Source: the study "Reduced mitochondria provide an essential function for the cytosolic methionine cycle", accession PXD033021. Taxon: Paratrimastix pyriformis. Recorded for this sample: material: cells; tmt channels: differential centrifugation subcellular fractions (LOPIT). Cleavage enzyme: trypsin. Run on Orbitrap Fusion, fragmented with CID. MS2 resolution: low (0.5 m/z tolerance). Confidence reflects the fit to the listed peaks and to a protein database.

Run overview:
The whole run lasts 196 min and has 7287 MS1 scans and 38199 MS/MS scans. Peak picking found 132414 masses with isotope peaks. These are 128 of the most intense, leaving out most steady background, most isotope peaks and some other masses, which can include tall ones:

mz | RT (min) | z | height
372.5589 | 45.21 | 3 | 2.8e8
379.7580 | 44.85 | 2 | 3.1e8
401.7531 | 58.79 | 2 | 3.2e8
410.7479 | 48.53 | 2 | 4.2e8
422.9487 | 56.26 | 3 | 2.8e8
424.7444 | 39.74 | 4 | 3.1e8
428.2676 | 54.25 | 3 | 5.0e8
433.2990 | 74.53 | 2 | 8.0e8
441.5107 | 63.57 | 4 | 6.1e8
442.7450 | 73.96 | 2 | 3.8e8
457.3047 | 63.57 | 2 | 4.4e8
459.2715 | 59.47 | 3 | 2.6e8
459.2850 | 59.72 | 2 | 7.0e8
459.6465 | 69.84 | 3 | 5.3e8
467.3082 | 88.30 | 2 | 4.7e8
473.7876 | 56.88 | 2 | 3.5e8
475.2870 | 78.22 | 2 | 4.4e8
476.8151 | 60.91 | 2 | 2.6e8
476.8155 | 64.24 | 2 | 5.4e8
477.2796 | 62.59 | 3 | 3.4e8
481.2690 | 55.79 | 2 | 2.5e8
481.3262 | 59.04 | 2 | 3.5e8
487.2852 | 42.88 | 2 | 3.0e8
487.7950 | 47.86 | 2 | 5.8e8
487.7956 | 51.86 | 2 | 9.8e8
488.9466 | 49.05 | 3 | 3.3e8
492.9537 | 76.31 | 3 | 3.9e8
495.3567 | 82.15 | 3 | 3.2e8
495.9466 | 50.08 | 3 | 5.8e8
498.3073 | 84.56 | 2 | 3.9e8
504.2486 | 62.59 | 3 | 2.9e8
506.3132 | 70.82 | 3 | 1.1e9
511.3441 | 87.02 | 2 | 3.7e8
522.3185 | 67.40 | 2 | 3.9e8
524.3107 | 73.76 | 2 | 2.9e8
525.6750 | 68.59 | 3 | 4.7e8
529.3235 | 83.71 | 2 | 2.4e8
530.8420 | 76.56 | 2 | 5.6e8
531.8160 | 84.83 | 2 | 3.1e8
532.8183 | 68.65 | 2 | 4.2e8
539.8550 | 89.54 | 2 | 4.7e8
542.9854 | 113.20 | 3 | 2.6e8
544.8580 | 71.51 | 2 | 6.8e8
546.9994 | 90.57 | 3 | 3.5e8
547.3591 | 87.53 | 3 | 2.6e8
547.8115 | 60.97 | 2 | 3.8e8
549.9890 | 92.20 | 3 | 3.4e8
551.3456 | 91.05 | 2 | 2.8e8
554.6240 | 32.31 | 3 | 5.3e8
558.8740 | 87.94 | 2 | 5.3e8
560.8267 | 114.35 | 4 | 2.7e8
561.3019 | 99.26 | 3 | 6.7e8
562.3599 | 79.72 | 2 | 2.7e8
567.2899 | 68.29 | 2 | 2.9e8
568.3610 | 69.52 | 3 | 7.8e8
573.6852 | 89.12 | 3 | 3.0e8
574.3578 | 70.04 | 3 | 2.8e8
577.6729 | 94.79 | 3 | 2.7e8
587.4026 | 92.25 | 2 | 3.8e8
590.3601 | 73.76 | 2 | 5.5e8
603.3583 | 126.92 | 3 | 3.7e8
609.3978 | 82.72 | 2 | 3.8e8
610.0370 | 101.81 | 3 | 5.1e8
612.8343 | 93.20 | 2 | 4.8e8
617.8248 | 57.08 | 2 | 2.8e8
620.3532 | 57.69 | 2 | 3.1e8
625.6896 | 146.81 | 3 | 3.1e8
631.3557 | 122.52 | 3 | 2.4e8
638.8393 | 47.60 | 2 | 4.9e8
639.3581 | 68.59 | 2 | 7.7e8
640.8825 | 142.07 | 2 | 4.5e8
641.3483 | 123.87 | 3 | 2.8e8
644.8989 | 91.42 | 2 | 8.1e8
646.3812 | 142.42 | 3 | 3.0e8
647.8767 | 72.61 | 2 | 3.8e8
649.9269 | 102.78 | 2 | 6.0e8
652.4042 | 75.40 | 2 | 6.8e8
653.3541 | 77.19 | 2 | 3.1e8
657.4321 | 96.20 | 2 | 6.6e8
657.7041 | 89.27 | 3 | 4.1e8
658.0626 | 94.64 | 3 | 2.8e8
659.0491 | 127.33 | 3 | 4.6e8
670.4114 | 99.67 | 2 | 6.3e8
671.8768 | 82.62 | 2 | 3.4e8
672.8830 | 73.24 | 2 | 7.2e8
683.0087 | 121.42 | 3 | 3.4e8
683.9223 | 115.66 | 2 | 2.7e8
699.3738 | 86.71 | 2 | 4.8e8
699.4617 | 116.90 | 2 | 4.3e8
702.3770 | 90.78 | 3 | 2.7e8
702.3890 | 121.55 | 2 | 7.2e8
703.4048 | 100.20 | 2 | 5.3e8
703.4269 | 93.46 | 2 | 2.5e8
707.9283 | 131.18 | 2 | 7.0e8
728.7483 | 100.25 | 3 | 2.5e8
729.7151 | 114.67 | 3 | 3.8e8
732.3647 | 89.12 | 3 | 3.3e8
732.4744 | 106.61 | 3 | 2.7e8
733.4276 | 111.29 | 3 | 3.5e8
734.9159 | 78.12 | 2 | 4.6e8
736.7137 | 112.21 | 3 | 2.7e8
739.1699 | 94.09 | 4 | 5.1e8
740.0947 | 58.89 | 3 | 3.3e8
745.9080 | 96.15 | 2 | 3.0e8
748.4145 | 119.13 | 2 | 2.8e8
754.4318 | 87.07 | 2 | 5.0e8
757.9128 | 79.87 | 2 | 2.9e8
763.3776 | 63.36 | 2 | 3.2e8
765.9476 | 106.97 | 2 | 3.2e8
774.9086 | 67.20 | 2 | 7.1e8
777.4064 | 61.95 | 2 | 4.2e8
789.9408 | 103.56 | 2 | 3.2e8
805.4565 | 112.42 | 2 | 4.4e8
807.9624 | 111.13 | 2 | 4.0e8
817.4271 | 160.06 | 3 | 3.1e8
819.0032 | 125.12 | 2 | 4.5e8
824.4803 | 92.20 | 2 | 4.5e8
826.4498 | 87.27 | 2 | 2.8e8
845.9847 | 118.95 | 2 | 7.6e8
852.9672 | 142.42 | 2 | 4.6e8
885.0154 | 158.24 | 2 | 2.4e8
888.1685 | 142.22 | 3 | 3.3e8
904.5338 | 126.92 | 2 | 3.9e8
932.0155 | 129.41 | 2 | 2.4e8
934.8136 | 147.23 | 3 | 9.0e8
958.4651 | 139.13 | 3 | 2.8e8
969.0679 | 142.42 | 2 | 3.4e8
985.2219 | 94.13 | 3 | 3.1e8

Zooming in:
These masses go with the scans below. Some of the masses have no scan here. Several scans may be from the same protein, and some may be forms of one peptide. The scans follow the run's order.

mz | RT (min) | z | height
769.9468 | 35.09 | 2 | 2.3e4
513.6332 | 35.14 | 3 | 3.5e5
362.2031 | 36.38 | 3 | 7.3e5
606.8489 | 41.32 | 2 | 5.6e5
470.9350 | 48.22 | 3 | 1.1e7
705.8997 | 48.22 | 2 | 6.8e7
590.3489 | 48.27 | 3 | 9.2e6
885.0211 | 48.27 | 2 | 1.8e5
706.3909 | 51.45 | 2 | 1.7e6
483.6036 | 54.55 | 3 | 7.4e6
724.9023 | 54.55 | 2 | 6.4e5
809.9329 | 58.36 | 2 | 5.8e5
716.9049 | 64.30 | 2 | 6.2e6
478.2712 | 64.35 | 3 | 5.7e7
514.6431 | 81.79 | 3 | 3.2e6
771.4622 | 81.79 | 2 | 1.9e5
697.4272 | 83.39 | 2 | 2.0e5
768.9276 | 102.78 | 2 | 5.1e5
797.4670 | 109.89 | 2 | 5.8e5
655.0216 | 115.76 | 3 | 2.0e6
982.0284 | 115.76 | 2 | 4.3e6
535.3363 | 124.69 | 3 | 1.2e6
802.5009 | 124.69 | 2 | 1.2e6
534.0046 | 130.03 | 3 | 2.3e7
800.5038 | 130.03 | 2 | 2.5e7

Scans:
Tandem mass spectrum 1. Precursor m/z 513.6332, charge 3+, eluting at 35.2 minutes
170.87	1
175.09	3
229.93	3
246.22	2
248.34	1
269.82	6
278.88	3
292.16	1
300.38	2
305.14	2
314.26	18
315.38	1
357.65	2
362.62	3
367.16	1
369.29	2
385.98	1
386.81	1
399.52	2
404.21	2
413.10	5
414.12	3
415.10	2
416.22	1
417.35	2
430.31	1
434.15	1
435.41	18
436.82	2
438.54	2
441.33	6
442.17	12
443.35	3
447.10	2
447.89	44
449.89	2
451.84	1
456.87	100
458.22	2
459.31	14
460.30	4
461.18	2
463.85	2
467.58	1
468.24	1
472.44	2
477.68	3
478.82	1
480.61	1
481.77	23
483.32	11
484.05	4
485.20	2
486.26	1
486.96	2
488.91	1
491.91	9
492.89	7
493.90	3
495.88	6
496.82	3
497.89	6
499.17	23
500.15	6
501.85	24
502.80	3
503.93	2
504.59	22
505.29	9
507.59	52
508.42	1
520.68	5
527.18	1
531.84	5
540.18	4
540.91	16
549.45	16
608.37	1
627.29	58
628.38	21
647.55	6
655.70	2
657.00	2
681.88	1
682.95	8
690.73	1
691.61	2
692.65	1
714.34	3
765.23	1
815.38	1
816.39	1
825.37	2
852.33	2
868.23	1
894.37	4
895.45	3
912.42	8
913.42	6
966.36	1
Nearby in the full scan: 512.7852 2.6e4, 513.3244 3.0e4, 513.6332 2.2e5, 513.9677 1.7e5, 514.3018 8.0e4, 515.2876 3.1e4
Peptide call: K[TMT6plex]TPAPTSQGPVAR [90%]
Fragment assignments:
175.09 → y1
442.17 → y4
499.17 → y5
714.34 → y7
540.91 → y11^2
459.31 → b2
362.62 → b5^2
413.10 → b6^2
520.68 → b8^2
549.45 → b9^2
682.95 → b12^2
483.32 → y10-H2O^2
314.26 → y6^2 or b4^2
447.89 → b7-H2O^2 or y9-H2O^2
456.87 → b7^2 or y9^2
627.29 → y6 or b4
507.59 → parent-H2O^3
443.35 → y4 iso1
460.30 → b2 iso1
500.15 → y5 iso1

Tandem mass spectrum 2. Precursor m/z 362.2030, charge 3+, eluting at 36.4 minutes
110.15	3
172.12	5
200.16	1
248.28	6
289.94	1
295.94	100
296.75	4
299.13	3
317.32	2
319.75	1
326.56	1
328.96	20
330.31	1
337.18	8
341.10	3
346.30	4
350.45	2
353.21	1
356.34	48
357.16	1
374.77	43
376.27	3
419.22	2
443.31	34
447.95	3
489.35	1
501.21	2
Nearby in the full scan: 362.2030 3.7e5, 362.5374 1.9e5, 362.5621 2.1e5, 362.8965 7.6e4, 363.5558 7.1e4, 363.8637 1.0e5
Peptide call: unidentified

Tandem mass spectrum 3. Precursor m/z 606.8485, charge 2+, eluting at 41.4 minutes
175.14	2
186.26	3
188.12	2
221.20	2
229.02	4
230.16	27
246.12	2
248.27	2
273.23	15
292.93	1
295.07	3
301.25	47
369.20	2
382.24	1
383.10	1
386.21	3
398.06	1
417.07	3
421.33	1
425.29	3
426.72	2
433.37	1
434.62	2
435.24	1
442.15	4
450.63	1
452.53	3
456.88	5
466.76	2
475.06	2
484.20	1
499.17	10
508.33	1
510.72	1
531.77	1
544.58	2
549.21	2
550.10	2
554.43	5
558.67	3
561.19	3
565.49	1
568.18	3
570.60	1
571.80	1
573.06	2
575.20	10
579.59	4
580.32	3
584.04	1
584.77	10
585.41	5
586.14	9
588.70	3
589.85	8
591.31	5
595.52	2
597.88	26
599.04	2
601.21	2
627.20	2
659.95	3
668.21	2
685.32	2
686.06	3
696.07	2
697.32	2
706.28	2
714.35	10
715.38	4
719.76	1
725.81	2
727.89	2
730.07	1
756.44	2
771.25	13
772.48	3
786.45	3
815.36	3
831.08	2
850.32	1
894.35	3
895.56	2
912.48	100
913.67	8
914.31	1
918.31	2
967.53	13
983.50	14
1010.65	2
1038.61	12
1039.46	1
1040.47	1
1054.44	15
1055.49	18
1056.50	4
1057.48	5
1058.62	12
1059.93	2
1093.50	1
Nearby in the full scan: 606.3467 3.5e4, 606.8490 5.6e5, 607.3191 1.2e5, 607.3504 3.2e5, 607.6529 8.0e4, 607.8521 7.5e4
Peptide call: [TMT6plex]-APTSQGPVAR [99%]
Fragment assignments:
442.15 → y4
815.36 → y8
912.48 → y9
456.88 → y9^2
301.25 → b1
586.14 → b4
771.25 → b6
967.53 → b8
1038.61 → b9
229.02 → y2-NH3
425.29 → y4-NH3
894.35 → y9-H2O
568.18 → b4-H2O
273.23 → a1
499.17 → b3 or y5
714.35 → y7 or b5
597.88 → parent-H2O^2
913.67 → y9 iso1
1039.46 → b9 iso1

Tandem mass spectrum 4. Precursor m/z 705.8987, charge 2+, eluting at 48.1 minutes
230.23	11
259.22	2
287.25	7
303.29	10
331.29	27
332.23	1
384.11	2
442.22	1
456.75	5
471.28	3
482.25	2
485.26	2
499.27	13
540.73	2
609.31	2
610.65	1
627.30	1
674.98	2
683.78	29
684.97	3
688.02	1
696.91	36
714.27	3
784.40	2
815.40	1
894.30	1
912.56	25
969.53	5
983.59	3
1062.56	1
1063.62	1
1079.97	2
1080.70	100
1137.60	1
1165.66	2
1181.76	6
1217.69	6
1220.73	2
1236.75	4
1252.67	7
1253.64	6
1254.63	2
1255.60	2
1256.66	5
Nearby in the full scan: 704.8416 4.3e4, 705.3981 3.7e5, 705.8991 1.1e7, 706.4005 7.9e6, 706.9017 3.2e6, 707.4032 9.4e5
Against scan 3, this peptide measures about 198.10 Da heavier. Shared peaks include scan 3's y9^2. Shifted by that mass: scan 3's b6 to 969.53 (b8 here), b8 to 1165.66 (b10 here), b9 to 1236.75 (b11 here).
Peptide call: [TMT6plex]-TPAPTSQGPVAR [99%]
Fragment assignments:
456.75 → y9^2
983.59 → y10
1080.70 → y11
331.29 → b1
969.53 → b8
1165.66 → b10
1236.75 → b11
609.31 → y6-H2O
303.29 → a1
471.28 → a3
499.27 → y5 or b3
912.56 → y9 or b7
696.91 → parent-H2O^2

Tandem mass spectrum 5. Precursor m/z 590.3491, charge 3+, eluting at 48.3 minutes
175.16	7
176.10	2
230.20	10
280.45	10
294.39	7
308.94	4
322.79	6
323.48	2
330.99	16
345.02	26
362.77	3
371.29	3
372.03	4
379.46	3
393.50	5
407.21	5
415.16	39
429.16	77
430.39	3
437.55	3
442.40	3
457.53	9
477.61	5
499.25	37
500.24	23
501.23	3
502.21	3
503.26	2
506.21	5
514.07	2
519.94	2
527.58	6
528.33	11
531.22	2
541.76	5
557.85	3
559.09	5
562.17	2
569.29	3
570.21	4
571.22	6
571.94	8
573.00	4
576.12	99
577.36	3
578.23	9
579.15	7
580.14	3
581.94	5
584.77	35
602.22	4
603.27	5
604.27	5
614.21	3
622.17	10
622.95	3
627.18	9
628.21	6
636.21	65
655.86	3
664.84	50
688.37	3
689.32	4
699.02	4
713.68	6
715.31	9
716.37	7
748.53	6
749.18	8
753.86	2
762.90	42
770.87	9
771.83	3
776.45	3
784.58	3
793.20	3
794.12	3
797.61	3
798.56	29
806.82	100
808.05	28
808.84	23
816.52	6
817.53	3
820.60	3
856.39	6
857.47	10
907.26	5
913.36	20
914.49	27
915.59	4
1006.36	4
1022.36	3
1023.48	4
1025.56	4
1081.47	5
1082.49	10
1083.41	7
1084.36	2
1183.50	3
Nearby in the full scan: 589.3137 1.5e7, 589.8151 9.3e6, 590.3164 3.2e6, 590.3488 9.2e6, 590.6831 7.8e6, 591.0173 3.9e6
Against scan 1, the neutral mass is about 230.15 Da heavier. Shared peaks include that scan's y1 and y5. Moved by the same mass, divided by the ion's charge: that scan's b6^2 to 528.33, b8^2 to 636.21, b9^2 to 664.84.
Peptide call: [TMT6plex]-K[TMT6plex]TPAPTSQ[Deamidated]GPVAR [98%]
Fragment assignments:
175.16 → y1
499.25 → y5
715.31 → y7
913.36 → y9
457.53 → y9^2
1081.47 → y11
688.37 → b2
856.39 → b4
429.16 → b4^2
528.33 → b6^2
636.21 → b8^2
664.84 → b9^2
762.90 → b11^2
345.02 → y3 or b2^2
627.18 → b8-H2O^2 or b8-NH3^2

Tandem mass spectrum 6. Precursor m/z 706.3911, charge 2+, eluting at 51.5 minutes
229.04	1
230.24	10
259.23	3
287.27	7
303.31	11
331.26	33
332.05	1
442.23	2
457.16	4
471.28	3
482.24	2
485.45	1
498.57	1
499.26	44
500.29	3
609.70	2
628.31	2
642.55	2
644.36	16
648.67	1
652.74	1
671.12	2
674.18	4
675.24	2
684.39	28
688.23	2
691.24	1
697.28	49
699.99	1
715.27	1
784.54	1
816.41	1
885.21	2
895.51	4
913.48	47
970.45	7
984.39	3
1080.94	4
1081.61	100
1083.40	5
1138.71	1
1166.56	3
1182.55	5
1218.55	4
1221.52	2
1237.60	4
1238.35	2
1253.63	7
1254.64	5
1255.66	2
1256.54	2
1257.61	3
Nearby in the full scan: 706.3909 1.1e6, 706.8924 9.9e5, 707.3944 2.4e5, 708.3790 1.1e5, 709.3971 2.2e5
Peptide call: [TMT6plex]-TPAPTSQ[Deamidated]GPVAR [50%]
Fragment assignments:
442.23 → y4
913.48 → y9
457.16 → y9^2
984.39 → y10
1081.61 → y11
331.26 → b1
970.45 → b8
1166.56 → b10
1237.60 → b11
303.31 → a1
471.28 → a3
499.26 → y5 or b3

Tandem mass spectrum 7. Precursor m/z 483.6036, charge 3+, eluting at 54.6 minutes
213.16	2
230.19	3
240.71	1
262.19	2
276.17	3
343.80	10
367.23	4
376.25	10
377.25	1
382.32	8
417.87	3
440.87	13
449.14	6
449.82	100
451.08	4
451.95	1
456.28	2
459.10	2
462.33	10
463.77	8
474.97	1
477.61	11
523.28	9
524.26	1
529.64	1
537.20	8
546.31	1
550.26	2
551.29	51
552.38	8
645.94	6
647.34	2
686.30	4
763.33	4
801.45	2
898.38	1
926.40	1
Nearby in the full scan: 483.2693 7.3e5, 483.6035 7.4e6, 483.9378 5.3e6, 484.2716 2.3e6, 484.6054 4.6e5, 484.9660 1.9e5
Peptide call: [TMT6plex]-HLAPDYM[Oxidation]K[TMT6plex] [99%]
Fragment assignments:
376.25 → y1
523.28 → y2
262.19 → y2^2
686.30 → y3
343.80 → y3^2
801.45 → y4
898.38 → y5
449.82 → y5^2
367.23 → b1
551.29 → b3
276.17 → b3^2
763.33 → b5
382.32 → b5^2
463.77 → b6^2
537.20 → b7^2
440.87 → y5-H2O^2
462.33 → b2-H2O
477.61 → parent-H2O^3
377.25 → y1 iso1
524.26 → y2 iso1
552.38 → b3 iso1

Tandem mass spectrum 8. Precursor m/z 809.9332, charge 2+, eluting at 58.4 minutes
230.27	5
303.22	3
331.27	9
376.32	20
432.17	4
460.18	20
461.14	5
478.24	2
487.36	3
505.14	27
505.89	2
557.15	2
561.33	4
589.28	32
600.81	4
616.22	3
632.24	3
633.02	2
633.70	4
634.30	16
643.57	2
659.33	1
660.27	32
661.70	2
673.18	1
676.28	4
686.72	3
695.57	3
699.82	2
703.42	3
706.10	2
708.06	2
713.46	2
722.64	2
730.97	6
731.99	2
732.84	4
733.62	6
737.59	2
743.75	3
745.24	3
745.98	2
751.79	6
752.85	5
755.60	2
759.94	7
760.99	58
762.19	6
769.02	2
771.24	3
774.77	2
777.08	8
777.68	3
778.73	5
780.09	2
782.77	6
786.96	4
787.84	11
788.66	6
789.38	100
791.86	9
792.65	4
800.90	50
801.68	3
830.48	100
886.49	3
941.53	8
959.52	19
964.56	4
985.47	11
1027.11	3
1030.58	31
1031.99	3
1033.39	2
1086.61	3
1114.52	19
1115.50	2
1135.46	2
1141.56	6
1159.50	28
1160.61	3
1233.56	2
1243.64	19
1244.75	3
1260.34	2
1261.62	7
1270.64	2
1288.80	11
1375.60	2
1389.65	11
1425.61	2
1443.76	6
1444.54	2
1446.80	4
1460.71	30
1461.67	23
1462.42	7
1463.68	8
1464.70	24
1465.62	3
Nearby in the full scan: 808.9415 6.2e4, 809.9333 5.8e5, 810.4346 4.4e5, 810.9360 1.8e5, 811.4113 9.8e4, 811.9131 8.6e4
Peptide call: [TMT6plex]-TEEAEPVEEK[TMT6plex] [99%]
Fragment assignments:
376.32 → y1
505.14 → y2
634.30 → y3
830.48 → y5
959.52 → y6
1030.58 → y7
1159.50 → y8
1288.80 → y9
331.27 → b1
460.18 → b2
589.28 → b3
660.27 → b4
789.38 → b5
886.49 → b6
985.47 → b7
1114.52 → b8
1243.64 → b9
487.36 → y2-H2O
941.53 → y6-H2O
1141.56 → y8-H2O
1270.64 → y9-H2O
303.22 → a1
432.17 → a2
561.33 → a3
632.24 → a4
800.90 → parent-H2O^2
461.14 → b2 iso1
1115.50 → b8 iso1
1160.61 → y8 iso1
1244.75 → b9 iso1

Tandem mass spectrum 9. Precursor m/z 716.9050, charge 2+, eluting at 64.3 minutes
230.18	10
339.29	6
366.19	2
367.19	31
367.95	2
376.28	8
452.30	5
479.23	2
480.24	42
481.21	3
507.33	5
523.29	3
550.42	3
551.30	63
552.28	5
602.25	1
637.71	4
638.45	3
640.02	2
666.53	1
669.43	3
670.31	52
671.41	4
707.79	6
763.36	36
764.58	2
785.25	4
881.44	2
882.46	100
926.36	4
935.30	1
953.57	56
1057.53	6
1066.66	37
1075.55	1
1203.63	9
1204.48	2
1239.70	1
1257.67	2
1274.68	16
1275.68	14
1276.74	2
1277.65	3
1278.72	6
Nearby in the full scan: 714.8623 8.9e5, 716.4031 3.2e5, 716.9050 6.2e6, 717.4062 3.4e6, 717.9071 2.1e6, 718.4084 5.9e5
Against scan 7, the neutral mass is about 15.99 Da lighter. Shared peaks include scan 7's b1, b3, b5 and y1. Moved by the same mass: that scan's y2 to 507.33, y3 to 670.31, y4 to 785.25, y5 to 882.46.
Peptide call: [TMT6plex]-HLAPDYMK[TMT6plex] [99%]
Fragment assignments:
376.28 → y1
507.33 → y2
670.31 → y3
785.25 → y4
882.46 → y5
953.57 → y6
1066.66 → y7
367.19 → b1
480.24 → b2
551.30 → b3
763.36 → b5
926.36 → b6
1057.53 → b7
339.29 → a1
452.30 → a2
523.29 → a3
707.79 → parent-H2O^2
481.21 → b2 iso1
552.28 → b3 iso1
671.41 → y3 iso1

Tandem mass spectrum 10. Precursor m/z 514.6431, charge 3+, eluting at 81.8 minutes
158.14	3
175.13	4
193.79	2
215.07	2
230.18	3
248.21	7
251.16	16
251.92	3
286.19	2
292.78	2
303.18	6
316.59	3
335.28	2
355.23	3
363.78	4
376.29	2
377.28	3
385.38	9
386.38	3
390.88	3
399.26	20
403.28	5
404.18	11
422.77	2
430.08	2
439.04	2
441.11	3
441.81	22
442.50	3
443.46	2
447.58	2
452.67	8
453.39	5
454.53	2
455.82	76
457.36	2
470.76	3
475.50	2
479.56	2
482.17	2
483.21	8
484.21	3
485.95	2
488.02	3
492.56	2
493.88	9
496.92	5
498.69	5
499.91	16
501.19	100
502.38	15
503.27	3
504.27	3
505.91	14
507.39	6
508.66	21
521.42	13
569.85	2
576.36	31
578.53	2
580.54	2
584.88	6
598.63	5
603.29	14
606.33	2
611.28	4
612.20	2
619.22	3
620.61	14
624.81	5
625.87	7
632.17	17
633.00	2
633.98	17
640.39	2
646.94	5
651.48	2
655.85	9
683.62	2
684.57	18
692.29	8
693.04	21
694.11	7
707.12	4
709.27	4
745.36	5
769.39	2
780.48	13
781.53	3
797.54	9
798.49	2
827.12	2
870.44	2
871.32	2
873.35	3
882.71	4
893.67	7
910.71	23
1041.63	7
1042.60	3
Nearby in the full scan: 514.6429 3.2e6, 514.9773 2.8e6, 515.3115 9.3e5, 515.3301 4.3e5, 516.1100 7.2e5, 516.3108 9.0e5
Peptide call: [TMT6plex]-RLLGGALMPTAGR [99%]
Fragment assignments:
175.13 → y1
303.18 → y3
404.18 → y4
501.19 → y5
251.16 → y5^2
632.17 → y6
316.59 → y6^2
745.36 → y7
873.35 → y9
797.54 → b6
399.26 → b6^2
910.71 → b7
455.82 → b7^2
1041.63 → b8
521.42 → b8^2
620.61 → b10^2
655.85 → b11^2
684.57 → b12^2
483.21 → y5-H2O
780.48 → b6-NH3
508.66 → parent-H2O^3
502.38 → y5 iso1
633.00 → y6 iso1
781.53 → b6-NH3 iso1
798.49 → b6 iso1
1042.60 → b8 iso1

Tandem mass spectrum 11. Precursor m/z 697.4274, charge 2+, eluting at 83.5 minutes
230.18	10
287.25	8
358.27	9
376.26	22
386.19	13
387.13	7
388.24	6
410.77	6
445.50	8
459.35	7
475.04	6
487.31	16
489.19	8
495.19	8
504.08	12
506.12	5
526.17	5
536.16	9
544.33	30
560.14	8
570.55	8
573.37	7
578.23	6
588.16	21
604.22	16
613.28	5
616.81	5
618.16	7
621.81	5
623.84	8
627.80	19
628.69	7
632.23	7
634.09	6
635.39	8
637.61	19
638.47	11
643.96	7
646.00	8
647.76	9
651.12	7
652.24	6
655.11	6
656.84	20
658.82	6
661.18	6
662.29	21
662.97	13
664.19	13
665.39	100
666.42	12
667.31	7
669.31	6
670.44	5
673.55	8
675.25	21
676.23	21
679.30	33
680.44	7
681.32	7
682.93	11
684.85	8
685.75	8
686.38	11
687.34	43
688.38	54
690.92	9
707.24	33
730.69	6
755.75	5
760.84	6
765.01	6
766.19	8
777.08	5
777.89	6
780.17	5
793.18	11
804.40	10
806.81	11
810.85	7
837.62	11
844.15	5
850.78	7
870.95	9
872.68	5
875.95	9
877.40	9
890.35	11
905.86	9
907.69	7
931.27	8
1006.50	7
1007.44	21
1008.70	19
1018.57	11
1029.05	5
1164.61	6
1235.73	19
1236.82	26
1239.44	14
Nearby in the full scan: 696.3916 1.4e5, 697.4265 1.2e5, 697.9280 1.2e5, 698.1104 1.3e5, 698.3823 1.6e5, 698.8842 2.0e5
Peptide call: [TMT6plex]-GVTGYPTLK[TMT6plex] [99%]
Fragment assignments:
376.26 → y1
489.19 → y2
687.34 → y4
1008.70 → y7
287.25 → b1
386.19 → b2
487.31 → b3
544.33 → b4
707.24 → b5
804.40 → b6
1018.57 → b8
573.37 → y3-NH3
526.17 → b4-H2O
459.35 → a3
358.27 → a2 or y1-H2O
688.38 → parent-H2O^2

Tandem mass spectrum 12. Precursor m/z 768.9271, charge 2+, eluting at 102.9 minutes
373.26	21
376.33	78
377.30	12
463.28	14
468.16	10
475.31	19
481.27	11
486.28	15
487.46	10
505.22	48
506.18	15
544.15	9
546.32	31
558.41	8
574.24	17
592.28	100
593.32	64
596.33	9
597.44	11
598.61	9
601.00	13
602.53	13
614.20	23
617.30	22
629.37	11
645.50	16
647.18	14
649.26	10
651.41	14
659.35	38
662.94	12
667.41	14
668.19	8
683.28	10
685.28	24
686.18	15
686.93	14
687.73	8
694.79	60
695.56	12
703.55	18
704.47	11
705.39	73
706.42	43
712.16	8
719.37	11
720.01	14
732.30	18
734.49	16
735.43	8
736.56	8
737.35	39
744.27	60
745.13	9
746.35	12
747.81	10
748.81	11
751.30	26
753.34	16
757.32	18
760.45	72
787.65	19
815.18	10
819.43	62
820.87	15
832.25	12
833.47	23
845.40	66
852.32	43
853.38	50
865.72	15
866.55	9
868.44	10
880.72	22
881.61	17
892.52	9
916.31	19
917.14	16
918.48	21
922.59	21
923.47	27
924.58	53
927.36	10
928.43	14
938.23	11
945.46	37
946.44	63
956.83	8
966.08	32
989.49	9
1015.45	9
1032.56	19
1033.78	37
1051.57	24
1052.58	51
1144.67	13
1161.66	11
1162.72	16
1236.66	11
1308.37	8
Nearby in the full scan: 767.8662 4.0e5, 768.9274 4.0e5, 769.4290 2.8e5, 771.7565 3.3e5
Peptide call: TAEAIQAFISEK[TMT6plex] [99%]
Fragment assignments:
376.33 → y1
505.22 → y2
592.28 → y3
705.39 → y4
852.32 → y5
923.47 → y6
1051.57 → y7
486.28 → b5
614.20 → b6
685.28 → b7
945.46 → b9
1032.56 → b10
468.16 → b5-H2O
928.43 → b9-NH3
1015.45 → b10-NH3
377.30 → y1 iso1
506.18 → y2 iso1
706.42 → y4 iso1

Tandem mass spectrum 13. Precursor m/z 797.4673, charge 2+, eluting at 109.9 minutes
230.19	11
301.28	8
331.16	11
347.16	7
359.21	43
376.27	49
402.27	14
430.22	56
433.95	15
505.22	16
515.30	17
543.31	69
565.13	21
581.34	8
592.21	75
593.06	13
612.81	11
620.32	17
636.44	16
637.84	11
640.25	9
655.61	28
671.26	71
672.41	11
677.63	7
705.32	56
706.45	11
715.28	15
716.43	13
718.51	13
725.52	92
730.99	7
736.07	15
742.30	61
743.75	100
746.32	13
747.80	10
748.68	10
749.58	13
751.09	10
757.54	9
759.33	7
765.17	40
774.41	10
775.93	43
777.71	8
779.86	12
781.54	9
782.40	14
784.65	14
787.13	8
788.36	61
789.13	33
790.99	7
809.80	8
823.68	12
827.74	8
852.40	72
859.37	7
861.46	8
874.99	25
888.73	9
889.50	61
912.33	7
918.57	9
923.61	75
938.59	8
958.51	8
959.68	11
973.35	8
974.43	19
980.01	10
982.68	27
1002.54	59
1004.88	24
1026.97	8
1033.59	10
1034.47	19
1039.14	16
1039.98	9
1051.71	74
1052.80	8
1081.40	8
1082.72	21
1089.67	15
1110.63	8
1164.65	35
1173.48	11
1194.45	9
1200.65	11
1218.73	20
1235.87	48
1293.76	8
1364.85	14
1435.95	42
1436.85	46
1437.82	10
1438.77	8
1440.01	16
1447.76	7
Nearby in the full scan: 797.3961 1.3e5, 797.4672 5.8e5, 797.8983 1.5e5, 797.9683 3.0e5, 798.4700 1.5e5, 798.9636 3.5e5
Relative to scan 12, the neutral mass is about 57.08 Da heavier. Recurring here: scan 12's y1, y2, y3, y4, y5, y6 and y7. Moved by the same mass: scan 12's b5 to 543.31 (b3 here), b6 to 671.26 (b4 here), b7 to 742.30 (b5 here), b9 to 1002.54 (b7 here), b10 to 1089.67 (b8 here).
Peptide call: [TMT6plex]-EAIQAFISEK[TMT6plex] [99%]
Fragment assignments:
376.27 → y1
505.22 → y2
592.21 → y3
705.32 → y4
852.40 → y5
923.61 → y6
1051.71 → y7
1164.65 → y8
1235.87 → y9
359.21 → b1
430.22 → b2
543.31 → b3
671.26 → b4
742.30 → b5
889.50 → b6
1002.54 → b7
1089.67 → b8
1218.73 → b9
1033.59 → y7-H2O
1200.65 → b9-H2O
331.16 → a1
402.27 → a2
515.30 → a3
861.46 → a6
788.36 → parent-H2O^2
593.06 → y3 iso1
672.41 → b4 iso1
706.45 → y4 iso1
1052.80 → y7 iso1

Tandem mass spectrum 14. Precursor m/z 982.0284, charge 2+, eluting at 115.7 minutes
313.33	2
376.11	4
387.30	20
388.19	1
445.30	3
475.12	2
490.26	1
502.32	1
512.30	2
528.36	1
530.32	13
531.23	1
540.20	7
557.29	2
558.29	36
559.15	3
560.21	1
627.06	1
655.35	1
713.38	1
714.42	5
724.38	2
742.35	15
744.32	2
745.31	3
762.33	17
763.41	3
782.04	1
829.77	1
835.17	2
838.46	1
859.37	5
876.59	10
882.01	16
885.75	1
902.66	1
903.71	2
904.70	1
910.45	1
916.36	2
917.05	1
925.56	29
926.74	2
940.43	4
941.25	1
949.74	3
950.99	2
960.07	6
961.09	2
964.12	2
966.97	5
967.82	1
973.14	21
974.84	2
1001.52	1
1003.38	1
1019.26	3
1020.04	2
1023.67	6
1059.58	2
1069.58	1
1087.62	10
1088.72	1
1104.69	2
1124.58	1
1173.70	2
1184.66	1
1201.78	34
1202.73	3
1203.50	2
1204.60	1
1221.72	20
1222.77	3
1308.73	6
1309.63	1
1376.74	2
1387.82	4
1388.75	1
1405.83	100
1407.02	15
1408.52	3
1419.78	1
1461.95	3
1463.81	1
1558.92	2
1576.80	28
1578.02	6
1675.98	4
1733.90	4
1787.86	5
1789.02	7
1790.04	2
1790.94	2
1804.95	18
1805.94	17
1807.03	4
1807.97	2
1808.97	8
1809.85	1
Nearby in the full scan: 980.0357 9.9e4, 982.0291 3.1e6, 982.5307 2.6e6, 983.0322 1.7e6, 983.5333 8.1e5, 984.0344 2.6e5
Peptide call: [Acetyl]-ASK[TMT6plex]PSPTFNPYDVLR [99%]
Fragment assignments:
387.30 → y3
762.33 → y6
876.59 → y7
1023.67 → y8
512.30 → y8^2
1221.72 → y10
1308.73 → y11
1405.83 → y12
882.01 → y13^2
925.56 → y14^2
558.29 → b3
742.35 → b5
940.43 → b7
1087.62 → b8
1201.78 → b9
1461.95 → b11
1576.80 → b12
1675.98 → b13
1789.02 → b14
745.31 → y6-NH3
859.37 → y7-NH3
1387.82 → y12-H2O
1558.92 → b12-H2O
530.32 → a3
714.42 → a5
1173.70 → a9
973.14 → parent-H2O^2
388.19 → y3 iso1
559.15 → b3 iso1
763.41 → y6 iso1
941.25 → b7 iso1
1088.72 → b8 iso1
1202.73 → b9 iso1
1222.77 → y10 iso1
1309.63 → y11 iso1
1407.02 → y12 iso1
1790.04 → b14 iso1

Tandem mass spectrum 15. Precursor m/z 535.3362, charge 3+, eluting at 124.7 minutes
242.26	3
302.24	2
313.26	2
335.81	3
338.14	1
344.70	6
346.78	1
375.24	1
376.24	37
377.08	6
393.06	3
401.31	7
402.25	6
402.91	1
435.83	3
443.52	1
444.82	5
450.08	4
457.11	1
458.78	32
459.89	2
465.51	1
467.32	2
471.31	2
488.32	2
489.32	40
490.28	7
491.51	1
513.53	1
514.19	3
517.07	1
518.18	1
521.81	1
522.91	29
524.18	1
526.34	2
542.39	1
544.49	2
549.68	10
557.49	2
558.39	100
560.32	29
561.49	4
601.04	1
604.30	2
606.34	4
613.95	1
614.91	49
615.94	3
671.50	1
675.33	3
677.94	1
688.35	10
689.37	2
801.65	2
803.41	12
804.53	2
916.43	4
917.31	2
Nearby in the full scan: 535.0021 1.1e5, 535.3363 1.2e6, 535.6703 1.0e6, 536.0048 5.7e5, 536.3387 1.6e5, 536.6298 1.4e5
Peptide call: [TMT6plex]-W[Trp->Kynurenin]LAAQLQALK[TMT6plex] [85%]
Fragment assignments:
376.24 → y1
489.32 → y2
560.32 → y3
688.35 → y4
344.70 → y4^2
401.31 → y5^2
675.33 → b4
803.41 → b5
916.43 → b6
458.78 → b6^2
522.91 → b7^2
558.39 → b8^2
614.91 → b9^2
549.68 → b8-H2O^2 or b8-NH3^2
377.08 → y1 iso1
490.28 → y2 iso1
561.49 → y3 iso1
689.37 → y4 iso1
804.53 → b5 iso1
917.31 → b6 iso1

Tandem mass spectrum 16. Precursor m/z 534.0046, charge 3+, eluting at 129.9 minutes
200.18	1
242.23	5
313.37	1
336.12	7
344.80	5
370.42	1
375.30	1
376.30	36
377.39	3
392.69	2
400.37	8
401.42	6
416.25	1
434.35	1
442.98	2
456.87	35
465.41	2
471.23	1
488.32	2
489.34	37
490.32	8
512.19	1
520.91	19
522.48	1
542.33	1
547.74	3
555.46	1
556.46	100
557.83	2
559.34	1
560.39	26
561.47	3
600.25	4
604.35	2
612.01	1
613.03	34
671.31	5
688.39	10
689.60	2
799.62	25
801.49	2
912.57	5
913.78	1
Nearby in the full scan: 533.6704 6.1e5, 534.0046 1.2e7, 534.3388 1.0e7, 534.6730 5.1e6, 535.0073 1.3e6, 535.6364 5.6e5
Against scan 15, the neutral mass is about 3.99 Da lighter. Recurring here: scan 15's y1, y2, y3, y4 and y4^2. Shifted by that mass, divided by the ion's charge: scan 15's b4 to 671.31, b5 to 799.62, b6 to 912.57, b6^2 to 456.87, b7^2 to 520.91.
Peptide call: [TMT6plex]-WLAAQLQALK[TMT6plex] [99%]
Fragment assignments:
376.30 → y1
489.34 → y2
560.39 → y3
688.39 → y4
344.80 → y4^2
801.49 → y5
465.41 → y6^2
600.25 → b3
671.31 → b4
799.62 → b5
400.37 → b5^2
912.57 → b6
456.87 → b6^2
520.91 → b7^2
556.46 → b8^2
613.03 → b9^2
377.39 → y1 iso1
490.32 → y2 iso1
561.47 → y3 iso1

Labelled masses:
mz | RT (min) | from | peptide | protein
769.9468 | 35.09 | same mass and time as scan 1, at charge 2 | K[TMT6plex]TPAPTSQGPVAR | Uncharacterized protein (A0ABQ8U4Z2)
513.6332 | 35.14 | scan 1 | K[TMT6plex]TPAPTSQGPVAR | Uncharacterized protein (A0ABQ8U4Z2)
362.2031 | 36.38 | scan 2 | unassigned | -
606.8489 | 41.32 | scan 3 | [TMT6plex]-APTSQGPVAR | Uncharacterized protein (A0ABQ8U4Z2)
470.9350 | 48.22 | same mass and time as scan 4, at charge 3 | [TMT6plex]-TPAPTSQGPVAR | Uncharacterized protein (A0ABQ8U4Z2)
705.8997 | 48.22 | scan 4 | [TMT6plex]-TPAPTSQGPVAR | Uncharacterized protein (A0ABQ8U4Z2)
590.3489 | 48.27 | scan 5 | [TMT6plex]-K[TMT6plex]TPAPTSQ[Deamidated]GPVAR | Uncharacterized protein (A0ABQ8U4Z2)
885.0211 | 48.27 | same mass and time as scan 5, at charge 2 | [TMT6plex]-K[TMT6plex]TPAPTSQ[Deamidated]GPVAR | Uncharacterized protein (A0ABQ8U4Z2)
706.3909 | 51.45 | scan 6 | [TMT6plex]-TPAPTSQ[Deamidated]GPVAR (only a guess) | Uncharacterized protein (A0ABQ8U4Z2), if the peptide is right
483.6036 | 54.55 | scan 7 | [TMT6plex]-HLAPDYM[Oxidation]K[TMT6plex] | protein disulfide-isomerase (A0ABQ8UI21)
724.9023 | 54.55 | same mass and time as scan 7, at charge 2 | [TMT6plex]-HLAPDYM[Oxidation]K[TMT6plex] | protein disulfide-isomerase (A0ABQ8UI21)
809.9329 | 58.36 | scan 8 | [TMT6plex]-TEEAEPVEEK[TMT6plex] | Uncharacterized protein (A0ABQ8U4Z2)
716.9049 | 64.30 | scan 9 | [TMT6plex]-HLAPDYMK[TMT6plex] | protein disulfide-isomerase (A0ABQ8UI21)
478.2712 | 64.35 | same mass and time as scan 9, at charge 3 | [TMT6plex]-HLAPDYMK[TMT6plex] | protein disulfide-isomerase (A0ABQ8UI21)
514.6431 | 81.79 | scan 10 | [TMT6plex]-RLLGGALMPTAGR | protein disulfide-isomerase (A0ABQ8UI21)
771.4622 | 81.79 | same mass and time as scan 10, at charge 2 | [TMT6plex]-RLLGGALMPTAGR | protein disulfide-isomerase (A0ABQ8UI21)
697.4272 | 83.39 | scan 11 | [TMT6plex]-GVTGYPTLK[TMT6plex] | protein disulfide-isomerase (A0ABQ8UI21)
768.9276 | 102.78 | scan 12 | TAEAIQAFISEK[TMT6plex] | protein disulfide-isomerase (A0ABQ8UI21)
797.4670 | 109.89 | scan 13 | [TMT6plex]-EAIQAFISEK[TMT6plex] | protein disulfide-isomerase (A0ABQ8UI21)
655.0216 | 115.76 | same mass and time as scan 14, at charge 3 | [Acetyl]-ASK[TMT6plex]PSPTFNPYDVLR | Uncharacterized protein (A0ABQ8U4Z2)
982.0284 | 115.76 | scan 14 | [Acetyl]-ASK[TMT6plex]PSPTFNPYDVLR | Uncharacterized protein (A0ABQ8U4Z2)
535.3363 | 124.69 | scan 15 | [TMT6plex]-W[Trp->Kynurenin]LAAQLQALK[TMT6plex] | Uncharacterized protein (A0ABQ8U4Z2)
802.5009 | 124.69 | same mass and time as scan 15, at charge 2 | [TMT6plex]-W[Trp->Kynurenin]LAAQLQALK[TMT6plex] | Uncharacterized protein (A0ABQ8U4Z2)
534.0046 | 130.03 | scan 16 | [TMT6plex]-WLAAQLQALK[TMT6plex] | Uncharacterized protein (A0ABQ8U4Z2)
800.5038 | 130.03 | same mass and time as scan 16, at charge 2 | [TMT6plex]-WLAAQLQALK[TMT6plex] | Uncharacterized protein (A0ABQ8U4Z2)

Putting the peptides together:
- Scans 1, 3, 4, 5, 8, 14, 15 and 16: 6 peptides of Uncharacterized protein (PAPYR_10869, A0ABQ8U4Z2). These scans cover residues 2-39 and 122-131 of its 210 residues. Scan 6 may belong here too.
- Scans 7, 9, 10, 11, 12 and 13: 5 peptides of protein disulfide-isomerase (PAPYR_5846, A0ABQ8UI21). These scans cover residues 54-61, 92-100, 118-129 and 251-263 of its 357 residues.